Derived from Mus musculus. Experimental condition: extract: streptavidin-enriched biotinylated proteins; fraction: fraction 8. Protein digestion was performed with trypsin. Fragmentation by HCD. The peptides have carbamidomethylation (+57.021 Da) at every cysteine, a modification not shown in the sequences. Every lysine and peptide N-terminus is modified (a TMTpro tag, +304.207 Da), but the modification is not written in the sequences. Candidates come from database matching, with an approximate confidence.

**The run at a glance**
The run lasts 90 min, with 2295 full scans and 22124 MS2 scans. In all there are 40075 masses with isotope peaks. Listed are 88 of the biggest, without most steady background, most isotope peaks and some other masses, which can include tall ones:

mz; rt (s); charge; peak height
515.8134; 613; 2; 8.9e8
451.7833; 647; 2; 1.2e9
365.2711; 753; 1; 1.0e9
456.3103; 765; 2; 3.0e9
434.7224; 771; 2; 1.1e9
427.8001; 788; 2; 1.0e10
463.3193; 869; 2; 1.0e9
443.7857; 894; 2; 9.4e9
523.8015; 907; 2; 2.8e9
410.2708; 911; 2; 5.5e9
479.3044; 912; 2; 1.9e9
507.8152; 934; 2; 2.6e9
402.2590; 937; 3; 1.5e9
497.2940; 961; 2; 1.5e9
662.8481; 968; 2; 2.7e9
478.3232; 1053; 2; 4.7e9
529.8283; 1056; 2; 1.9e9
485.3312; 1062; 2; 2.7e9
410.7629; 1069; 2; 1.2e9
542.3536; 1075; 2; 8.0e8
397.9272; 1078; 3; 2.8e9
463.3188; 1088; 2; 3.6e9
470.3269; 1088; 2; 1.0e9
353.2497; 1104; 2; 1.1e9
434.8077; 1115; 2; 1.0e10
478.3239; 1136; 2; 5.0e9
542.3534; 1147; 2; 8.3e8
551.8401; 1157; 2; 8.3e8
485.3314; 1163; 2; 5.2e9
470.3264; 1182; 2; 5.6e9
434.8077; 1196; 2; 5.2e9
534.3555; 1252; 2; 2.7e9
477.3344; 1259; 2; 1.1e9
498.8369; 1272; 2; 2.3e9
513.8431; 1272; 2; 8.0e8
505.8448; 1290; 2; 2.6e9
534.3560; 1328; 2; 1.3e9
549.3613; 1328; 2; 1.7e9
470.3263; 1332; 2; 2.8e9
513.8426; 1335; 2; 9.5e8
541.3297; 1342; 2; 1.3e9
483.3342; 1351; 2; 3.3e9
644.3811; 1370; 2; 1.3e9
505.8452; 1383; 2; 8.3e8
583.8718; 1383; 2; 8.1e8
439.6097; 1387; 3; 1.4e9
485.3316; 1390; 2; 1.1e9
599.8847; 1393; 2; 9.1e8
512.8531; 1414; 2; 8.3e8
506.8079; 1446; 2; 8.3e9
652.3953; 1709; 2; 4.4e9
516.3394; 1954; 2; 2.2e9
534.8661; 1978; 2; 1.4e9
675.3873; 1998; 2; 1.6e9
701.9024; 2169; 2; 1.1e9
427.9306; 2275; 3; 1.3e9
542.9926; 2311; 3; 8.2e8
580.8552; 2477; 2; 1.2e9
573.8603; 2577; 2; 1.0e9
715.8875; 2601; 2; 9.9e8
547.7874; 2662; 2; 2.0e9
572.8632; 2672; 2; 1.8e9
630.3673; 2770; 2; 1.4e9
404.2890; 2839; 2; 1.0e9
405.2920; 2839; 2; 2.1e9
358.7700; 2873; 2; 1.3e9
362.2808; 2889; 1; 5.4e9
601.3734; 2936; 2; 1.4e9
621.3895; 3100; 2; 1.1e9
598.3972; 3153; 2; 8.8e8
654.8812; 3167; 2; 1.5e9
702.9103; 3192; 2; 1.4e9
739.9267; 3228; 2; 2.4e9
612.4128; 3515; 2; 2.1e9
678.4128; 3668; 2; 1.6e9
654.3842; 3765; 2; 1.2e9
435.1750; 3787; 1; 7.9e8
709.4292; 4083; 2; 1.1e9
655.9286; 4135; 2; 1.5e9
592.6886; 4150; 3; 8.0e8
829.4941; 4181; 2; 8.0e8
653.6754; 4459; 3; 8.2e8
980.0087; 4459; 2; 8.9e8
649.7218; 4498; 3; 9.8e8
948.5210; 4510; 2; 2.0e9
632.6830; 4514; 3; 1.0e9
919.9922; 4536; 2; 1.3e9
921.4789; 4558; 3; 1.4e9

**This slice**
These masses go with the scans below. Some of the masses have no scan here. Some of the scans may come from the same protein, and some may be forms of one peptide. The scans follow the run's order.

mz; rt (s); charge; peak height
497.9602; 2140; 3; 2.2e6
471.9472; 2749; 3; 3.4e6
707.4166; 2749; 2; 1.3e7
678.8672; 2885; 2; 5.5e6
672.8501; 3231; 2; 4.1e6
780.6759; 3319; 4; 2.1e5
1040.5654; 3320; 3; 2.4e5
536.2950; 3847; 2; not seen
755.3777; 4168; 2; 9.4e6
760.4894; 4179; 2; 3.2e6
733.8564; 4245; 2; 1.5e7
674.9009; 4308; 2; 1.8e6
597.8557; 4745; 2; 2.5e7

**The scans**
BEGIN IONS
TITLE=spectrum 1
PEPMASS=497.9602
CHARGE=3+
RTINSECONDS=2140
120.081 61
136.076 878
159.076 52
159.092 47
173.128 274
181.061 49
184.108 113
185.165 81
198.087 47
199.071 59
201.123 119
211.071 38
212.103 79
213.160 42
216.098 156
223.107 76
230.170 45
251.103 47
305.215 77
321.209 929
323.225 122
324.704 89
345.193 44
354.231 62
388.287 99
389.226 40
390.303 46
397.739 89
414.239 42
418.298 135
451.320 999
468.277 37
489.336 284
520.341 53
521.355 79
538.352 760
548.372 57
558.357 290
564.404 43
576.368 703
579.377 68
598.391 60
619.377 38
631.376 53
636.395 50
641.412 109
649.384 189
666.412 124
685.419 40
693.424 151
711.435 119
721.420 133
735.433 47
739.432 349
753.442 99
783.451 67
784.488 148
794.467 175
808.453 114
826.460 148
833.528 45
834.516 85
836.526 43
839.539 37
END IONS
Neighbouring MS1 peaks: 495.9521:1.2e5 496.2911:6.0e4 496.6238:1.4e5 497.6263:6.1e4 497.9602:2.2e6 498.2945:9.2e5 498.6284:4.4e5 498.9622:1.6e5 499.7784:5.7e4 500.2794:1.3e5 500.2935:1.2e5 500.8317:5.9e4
Proposed peptide: LASYSQSK
Probability: 99%
Competing matches: none found
Peak identities: Y immonium = 136.076; internal AS = 159.076; internal SQ-H2O = 198.087; internal SQ = 216.098; internal SY-CO = 223.107; internal SY = 251.103; intact tag = 305.215; y3-H2O²⁺ = 324.704; a1 = 390.303; b1 = 418.298; y1 = 451.320; b2 = 489.336; y2-H2O = 520.341; y2 = 538.352; a3 = 548.372; b3-H2O = 558.357; b3 = 576.368; y3-NH3 = 649.384; y3 = 666.412; a4 = 711.435; b4-H2O = 721.420; y4-H2O = 735.433; b4 = 739.432; y4 = 753.442; b5-H2O = 808.453; b5 = 826.460

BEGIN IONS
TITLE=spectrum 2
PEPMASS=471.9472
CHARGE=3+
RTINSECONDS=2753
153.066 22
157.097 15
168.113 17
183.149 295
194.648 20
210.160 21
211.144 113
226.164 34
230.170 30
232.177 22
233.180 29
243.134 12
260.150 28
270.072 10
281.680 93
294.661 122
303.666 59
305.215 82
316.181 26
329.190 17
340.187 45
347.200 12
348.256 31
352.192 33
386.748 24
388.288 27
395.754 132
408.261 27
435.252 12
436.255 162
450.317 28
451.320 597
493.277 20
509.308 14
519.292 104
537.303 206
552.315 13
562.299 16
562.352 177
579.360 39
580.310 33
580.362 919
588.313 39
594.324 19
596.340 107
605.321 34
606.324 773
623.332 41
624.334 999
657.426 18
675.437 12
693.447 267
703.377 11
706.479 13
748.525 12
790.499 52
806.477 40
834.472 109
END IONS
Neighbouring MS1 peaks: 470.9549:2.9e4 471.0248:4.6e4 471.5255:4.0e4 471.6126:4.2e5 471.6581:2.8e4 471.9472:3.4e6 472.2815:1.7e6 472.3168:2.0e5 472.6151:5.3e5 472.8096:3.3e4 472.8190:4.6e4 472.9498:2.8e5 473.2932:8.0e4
Proposed peptide: MTSPLEK
Probability: 99%
Competing matches: none found
Peak identities: internal PL-CO = 183.149; internal PL = 211.144; y1²⁺ = 226.164; internal LE = 243.134; y2-H2O²⁺ = 281.680; intact tag = 305.215; internal PLE = 340.187; y4-H2O²⁺ = 386.748; y4²⁺ = 395.754; a1 = 408.261; b1 = 436.255; y1 = 451.320; a2 = 509.308; b2-H2O = 519.292; b2 = 537.303; y2-H2O = 562.352; y2 = 580.362; a3 = 596.340; b3-H2O = 606.324; b3 = 624.334; y3-H2O = 675.437; y3 = 693.447; b4-H2O = 703.377; y4 = 790.499; a5 = 806.477; b5 = 834.472

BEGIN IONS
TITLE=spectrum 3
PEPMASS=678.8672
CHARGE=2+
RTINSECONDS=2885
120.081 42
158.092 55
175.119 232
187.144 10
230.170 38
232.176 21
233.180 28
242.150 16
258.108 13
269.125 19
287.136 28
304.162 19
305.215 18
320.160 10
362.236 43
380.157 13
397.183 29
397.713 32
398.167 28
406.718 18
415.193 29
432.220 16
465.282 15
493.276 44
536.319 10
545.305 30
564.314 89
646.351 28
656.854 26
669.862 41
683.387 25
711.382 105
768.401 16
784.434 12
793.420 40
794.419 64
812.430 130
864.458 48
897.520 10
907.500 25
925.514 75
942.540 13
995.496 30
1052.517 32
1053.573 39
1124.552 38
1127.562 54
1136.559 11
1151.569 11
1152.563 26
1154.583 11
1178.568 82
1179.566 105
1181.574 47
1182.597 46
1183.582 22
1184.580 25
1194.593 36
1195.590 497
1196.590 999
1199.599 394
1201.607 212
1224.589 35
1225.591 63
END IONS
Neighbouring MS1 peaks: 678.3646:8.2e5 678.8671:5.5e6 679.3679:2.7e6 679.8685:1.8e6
Proposed peptide: GMAFTLQER
Probability: 99%
Competing matches: none found
Peak identities: F immonium = 120.081; y1-NH3 = 158.092; y1 = 175.119; y2-NH3 = 287.136; y2 = 304.162; intact tag = 305.215; internal AFT = 320.160; b1 = 362.236; y3-NH3 = 415.193; y3 = 432.220; a2 = 465.282; b2 = 493.276; a3 = 536.319; y4 = 545.305; b3 = 564.314; y5 = 646.351; parent-H2O²⁺ = 669.862; a4 = 683.387; b4 = 711.382; a5 = 784.434; y6 = 793.420; b5-H2O = 794.419; b5 = 812.430; y7 = 864.458; a6 = 897.520; b6-H2O = 907.500; b6 = 925.514; y8 = 995.496; b7 = 1053.573

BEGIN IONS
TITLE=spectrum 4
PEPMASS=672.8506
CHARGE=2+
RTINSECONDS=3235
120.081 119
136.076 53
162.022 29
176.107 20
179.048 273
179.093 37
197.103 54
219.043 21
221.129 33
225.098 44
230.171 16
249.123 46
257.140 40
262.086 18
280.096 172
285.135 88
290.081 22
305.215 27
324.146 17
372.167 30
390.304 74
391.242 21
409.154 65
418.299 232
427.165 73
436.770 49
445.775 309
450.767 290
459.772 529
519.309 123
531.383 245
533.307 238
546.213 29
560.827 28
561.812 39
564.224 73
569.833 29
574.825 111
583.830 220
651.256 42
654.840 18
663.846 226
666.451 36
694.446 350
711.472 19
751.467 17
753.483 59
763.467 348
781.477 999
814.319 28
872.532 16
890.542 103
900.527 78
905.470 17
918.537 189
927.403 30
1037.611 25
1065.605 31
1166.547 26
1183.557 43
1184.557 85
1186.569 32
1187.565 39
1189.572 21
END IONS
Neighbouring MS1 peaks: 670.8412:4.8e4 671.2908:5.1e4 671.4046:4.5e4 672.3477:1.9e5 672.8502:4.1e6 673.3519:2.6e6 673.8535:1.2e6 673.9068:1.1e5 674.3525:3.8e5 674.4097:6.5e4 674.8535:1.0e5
Proposed peptide: IIYSHFTC
Probability: 99%
Competing matches: none found
Peak identities: F immonium = 120.081; Y immonium = 136.076; y1 = 179.048; internal SH-CO = 197.103; internal FT-CO = 221.129; internal SH = 225.098; internal FT = 249.123; internal HF-CO = 257.140; y2-H2O = 262.086; y2 = 280.096; internal HF = 285.135; intact tag = 305.215; internal SHF = 372.167; a1 = 390.304; y3-H2O = 409.154; b1 = 418.299; y3 = 427.165; b5-H2O²⁺ = 450.767; b5²⁺ = 459.772; b2 = 531.383; b6²⁺ = 533.307; y4-H2O = 546.213; y4 = 564.224; b7-H2O²⁺ = 574.825; b7²⁺ = 583.830; y5 = 651.256; parent-H2O²⁺ = 663.846; a3 = 666.451; b3 = 694.446; a4 = 753.483; b4-H2O = 763.467; b4 = 781.477; y6 = 814.319; a5 = 890.542; b5-H2O = 900.527; b5 = 918.537; y7 = 927.403; a6 = 1037.611; b6 = 1065.605

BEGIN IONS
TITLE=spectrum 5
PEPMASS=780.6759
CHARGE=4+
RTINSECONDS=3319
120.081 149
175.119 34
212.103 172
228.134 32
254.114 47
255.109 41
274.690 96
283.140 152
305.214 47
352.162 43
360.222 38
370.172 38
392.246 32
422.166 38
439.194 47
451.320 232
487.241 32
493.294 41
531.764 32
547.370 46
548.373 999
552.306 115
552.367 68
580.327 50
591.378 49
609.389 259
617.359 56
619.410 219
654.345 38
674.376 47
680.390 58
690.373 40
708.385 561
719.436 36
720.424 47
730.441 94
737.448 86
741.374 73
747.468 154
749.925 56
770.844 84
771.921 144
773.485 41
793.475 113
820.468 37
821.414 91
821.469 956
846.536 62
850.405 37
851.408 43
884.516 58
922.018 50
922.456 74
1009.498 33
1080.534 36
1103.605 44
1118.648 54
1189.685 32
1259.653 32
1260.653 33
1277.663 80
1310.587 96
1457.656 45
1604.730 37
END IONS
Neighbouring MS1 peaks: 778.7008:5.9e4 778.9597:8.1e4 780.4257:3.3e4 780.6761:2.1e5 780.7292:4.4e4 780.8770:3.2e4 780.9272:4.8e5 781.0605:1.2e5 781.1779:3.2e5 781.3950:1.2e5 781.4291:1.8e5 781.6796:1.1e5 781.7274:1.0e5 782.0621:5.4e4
Proposed peptide: STSQIPNASSPSSPTALANGTVQAPK
Probability: 99%
Competing matches: none found
Peak identities: internal PN = 212.103; internal VQ = 228.134; y2²⁺ = 274.690; internal PNA = 283.140; intact tag = 305.214; internal PNAS = 370.172; b1 = 392.246; y1 = 451.320; b2 = 493.294; y2 = 548.373; b3 = 580.327; y3 = 619.410; a4 = 680.390; b4-H2O = 690.373; b4 = 708.385; y4-NH3 = 730.441; y4 = 747.468; a5 = 793.475; b5 = 821.469; y5 = 846.536; y16²⁺ = 922.018; b8 = 1103.605; y8 = 1118.648; y9 = 1189.685; b10-H2O = 1259.653; b10-H2O isotope = 1260.653; b10 = 1277.663

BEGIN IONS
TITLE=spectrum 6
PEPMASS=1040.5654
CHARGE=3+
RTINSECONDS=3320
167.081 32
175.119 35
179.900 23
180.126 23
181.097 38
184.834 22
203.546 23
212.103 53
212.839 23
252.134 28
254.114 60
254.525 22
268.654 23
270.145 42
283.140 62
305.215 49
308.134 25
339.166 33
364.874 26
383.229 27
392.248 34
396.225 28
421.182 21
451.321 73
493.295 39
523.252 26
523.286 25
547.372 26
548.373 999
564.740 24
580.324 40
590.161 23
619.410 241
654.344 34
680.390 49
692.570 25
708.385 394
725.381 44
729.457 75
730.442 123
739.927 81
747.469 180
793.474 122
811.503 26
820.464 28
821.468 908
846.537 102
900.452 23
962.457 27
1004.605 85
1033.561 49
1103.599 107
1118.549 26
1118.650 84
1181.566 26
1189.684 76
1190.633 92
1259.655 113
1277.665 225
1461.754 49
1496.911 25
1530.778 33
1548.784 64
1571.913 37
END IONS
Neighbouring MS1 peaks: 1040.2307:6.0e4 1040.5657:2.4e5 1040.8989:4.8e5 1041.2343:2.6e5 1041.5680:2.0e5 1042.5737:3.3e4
Same neutral mass as scan 5, at another charge and at about the same time. Recurring here: scan 5's b10, y1, y2, y3, y4, y5, y8 and y9.
Proposed peptide: STSQIPNASSPSSPTALANGTVQAPK
Probability: 99%
Competing matches: none found
Peak identities: internal PN = 212.103; internal PTA-H2O = 252.134; internal PTA = 270.145; internal PNA = 283.140; intact tag = 305.215; internal PTAL = 383.229; b1 = 392.248; internal IPNA = 396.225; y1 = 451.321; b2 = 493.295; y2 = 548.373; b3 = 580.324; y3 = 619.410; a4 = 680.390; b4 = 708.385; y4-H2O = 729.457; y4-NH3 = 730.442; y4 = 747.469; a5 = 793.474; b5 = 821.468; y5 = 846.537; y7 = 1004.605; b8 = 1103.599; y8 = 1118.650; y9 = 1189.684; b9 = 1190.633; b10-H2O = 1259.655; b10 = 1277.665; b12 = 1461.754; b13-H2O = 1530.778; b13 = 1548.784; y13 = 1571.913

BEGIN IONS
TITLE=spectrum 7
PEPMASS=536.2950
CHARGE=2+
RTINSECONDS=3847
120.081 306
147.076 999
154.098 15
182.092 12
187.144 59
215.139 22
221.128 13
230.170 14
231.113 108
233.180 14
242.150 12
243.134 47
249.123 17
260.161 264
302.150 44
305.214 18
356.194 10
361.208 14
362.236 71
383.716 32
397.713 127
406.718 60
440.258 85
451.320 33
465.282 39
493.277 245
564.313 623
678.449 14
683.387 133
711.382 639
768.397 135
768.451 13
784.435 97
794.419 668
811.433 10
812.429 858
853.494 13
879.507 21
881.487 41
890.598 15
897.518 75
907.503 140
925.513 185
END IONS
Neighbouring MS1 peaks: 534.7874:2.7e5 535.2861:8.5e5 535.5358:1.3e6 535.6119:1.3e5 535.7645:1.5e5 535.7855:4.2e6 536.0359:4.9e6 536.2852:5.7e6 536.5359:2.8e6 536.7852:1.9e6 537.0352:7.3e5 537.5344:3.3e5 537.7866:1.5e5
Against scan 3, the neutral mass is about 285.14 Da lighter. Shared peaks include that scan's b1, b2, b3, b4, b5 and b6. Moved by the same mass: that scan's y3 to 147.076 (y1 here), y4 to 260.161 (y2 here), y5 to 361.208 (y3 here).
Proposed peptide: GMAFTLQ
Probability: 99%
Competing matches: none found
Peak identities: F immonium = 120.081; y1 = 147.076; internal TL-CO = 187.144; internal TL = 215.139; internal FT-CO = 221.128; internal FT-H2O = 231.113; y2-H2O = 242.150; y2-NH3 = 243.134; internal FT = 249.123; y2 = 260.161; intact tag = 305.214; y3 = 361.208; b1 = 362.236; a2 = 465.282; b2 = 493.277; b3 = 564.313; a4 = 683.387; b4 = 711.382; a5 = 784.435; b5-H2O = 794.419; b5 = 812.429; a6 = 897.518; b6-H2O = 907.503; b6 = 925.513

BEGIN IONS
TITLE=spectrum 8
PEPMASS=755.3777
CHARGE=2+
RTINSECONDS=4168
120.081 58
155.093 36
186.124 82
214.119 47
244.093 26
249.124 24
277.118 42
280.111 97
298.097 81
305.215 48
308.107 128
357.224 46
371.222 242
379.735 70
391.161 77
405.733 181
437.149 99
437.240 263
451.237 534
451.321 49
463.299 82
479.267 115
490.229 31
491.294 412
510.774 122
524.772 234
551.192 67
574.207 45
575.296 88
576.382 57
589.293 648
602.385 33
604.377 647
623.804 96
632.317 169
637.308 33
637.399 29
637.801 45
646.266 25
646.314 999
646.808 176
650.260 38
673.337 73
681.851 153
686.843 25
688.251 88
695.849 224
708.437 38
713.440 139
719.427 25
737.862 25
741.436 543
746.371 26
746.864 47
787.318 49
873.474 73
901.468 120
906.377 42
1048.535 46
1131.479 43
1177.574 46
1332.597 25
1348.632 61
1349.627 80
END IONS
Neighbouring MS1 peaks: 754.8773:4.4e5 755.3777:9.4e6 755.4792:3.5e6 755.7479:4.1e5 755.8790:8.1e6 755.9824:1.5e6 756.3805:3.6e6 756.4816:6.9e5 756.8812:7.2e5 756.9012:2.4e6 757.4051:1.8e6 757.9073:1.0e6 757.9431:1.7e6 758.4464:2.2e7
Proposed peptide: WIHCFENVT
Probability: 99%
Competing matches: none found
Peak identities: F immonium = 120.081; internal NV-CO = 186.124; internal NV = 214.119; internal EN = 244.093; internal FE-CO = 249.124; internal FE = 277.118; internal CF-CO = 280.111; internal HC = 298.097; intact tag = 305.215; internal CF = 308.107; internal FEN = 391.161; internal CFE = 437.149; b4²⁺ = 451.237; a1 = 463.299; internal FENV = 490.229; b1 = 491.294; b5²⁺ = 524.772; internal CFEN = 551.192; internal HCFE = 574.207; a2 = 576.382; b6²⁺ = 589.293; b2 = 604.377; b7-H2O²⁺ = 637.308; b7-NH3²⁺ = 637.801; b7²⁺ = 646.314; b8-H2O²⁺ = 686.843; b8²⁺ = 695.849; a3 = 713.440; b3 = 741.436; parent-H2O²⁺ = 746.371; parent-NH3²⁺ = 746.864; a4 = 873.474; b4 = 901.468; y7 = 906.377; b5 = 1048.535; b6 = 1177.574

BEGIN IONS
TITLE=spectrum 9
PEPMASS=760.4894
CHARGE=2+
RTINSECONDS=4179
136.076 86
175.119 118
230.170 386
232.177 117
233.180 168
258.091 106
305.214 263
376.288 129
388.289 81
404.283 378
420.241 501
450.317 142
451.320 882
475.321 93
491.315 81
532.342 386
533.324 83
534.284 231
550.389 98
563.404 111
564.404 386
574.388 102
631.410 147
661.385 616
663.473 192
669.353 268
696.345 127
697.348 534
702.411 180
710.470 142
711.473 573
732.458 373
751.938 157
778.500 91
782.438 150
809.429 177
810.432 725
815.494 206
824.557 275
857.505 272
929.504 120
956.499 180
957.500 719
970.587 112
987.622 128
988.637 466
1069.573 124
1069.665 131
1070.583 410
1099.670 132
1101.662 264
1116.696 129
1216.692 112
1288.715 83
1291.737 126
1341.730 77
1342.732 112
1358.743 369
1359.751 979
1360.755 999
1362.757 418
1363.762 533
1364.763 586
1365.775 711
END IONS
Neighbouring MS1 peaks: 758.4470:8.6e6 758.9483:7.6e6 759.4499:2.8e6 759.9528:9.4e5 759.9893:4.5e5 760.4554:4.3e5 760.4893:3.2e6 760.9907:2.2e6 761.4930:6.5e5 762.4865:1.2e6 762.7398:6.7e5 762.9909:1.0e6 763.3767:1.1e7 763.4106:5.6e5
Proposed peptide: VQPLDLVK
Probability: 99%
Competing matches: none found
Peak identities: intact tag = 305.214; a1 = 376.288; b1 = 404.283; y1 = 451.320; b2 = 532.342; y2 = 550.389; y3 = 663.473; y4 = 778.500; b5 = 857.505; b6 = 970.587; y6 = 988.637; b7 = 1069.665; y7-NH3 = 1099.670; y7 = 1116.696

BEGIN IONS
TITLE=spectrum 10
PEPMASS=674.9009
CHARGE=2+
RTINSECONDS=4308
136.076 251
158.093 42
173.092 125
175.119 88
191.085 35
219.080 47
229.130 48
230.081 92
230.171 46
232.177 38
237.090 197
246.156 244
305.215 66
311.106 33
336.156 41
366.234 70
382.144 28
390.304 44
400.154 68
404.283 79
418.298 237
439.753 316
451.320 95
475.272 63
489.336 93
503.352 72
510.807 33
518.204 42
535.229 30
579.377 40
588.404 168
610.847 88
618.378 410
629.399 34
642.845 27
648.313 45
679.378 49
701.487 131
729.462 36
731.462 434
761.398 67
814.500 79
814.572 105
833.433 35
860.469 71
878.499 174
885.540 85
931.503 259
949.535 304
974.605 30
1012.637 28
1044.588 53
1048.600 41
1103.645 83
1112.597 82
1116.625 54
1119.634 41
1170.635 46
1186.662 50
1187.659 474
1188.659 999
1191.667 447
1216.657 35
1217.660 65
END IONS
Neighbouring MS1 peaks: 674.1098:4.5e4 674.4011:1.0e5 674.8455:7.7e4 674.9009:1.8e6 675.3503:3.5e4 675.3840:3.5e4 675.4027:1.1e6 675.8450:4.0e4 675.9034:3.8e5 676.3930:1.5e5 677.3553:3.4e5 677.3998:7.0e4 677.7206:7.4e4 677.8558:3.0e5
Proposed peptide: LAVILCEAR
Probability: 99%
Competing matches: none found
Peak identities: y1-NH3 = 158.093; y1 = 175.119; y2-NH3 = 229.130; y2 = 246.156; intact tag = 305.215; a1 = 390.304; b1 = 418.298; b2 = 489.336; y4-NH3 = 518.204; y4 = 535.229; b3 = 588.404; y5 = 648.313; b4 = 701.487; y6 = 761.398; b5 = 814.572; y7 = 860.469; y8 = 931.503; b6 = 974.605; b7 = 1103.645

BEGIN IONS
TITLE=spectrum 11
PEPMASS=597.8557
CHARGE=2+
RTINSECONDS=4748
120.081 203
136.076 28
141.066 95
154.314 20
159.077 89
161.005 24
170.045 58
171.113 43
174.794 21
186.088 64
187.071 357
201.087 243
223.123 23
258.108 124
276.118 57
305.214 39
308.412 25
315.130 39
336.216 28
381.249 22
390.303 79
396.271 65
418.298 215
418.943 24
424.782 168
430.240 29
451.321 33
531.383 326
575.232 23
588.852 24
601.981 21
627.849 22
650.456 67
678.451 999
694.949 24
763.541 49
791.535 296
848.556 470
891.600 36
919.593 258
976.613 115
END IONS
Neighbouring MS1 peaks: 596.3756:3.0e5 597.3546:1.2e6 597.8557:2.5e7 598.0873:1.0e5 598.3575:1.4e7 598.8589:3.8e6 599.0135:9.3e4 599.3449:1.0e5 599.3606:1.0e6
Proposed peptide: ILFLGAGEA
Probability: 99%
Competing matches: none found
Peak identities: F immonium = 120.081; internal GE-CO = 159.077; internal LG = 171.113; internal GAG = 186.088; internal GE = 187.071; y2-H2O = 201.087; y3-H2O = 258.108; y3 = 276.118; intact tag = 305.214; internal GAGE = 315.130; a1 = 390.303; b1 = 418.298; b2 = 531.383; parent-H2O²⁺ = 588.852; a3 = 650.456; b3 = 678.451; a4 = 763.541; b4 = 791.535; b5 = 848.556; a6 = 891.600; b6 = 919.593; b7 = 976.613

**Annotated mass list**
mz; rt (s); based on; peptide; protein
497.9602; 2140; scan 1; LASYSQSK; Slc25a11
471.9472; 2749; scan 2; MTSPLEK; Me2
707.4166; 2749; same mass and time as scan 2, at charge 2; MTSPLEK; Me2
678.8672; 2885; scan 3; GMAFTLQER; Me2
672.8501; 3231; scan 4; IIYSHFTC; Gnaq (or a close relative)
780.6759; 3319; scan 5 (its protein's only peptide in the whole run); STSQIPNASSPSSPTALANGTVQAPK; Lpcat4 (rests on one peptide)
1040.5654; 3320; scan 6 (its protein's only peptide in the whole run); STSQIPNASSPSSPTALANGTVQAPK; Lpcat4 (rests on one peptide)
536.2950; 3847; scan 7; GMAFTLQ; Me2
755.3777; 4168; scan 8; WIHCFENVT; Gnaq (or a close relative)
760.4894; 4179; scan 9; VQPLDLVK; Slc25a11
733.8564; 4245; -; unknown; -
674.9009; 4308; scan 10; LAVILCEAR; Me2
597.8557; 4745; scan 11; ILFLGAGEA; Me2

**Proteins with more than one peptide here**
- Scans 1 and 9: 2 peptides of Mitochondrial 2-oxoglutarate/malate carrier protein (Slc25a11, Q9CR62). These scans cover residues 39-46 and 199-206 of its 314 residues.
- Scans 2, 3, 7, 10 and 11: 5 peptides of NAD-dependent malic enzyme, mitochondrial (Me2, Q99KE1). These scans cover residues 37-45, 75-81, 307-315 and 476-484 of its 589 residues.
- Scans 4 and 8: 2 peptides of Guanine nucleotide-binding protein G(q) subunit alpha (Gnaq, P21279). These scans cover residues 216-224 and 323-330 of its 359 residues. Each could also come from a close relative.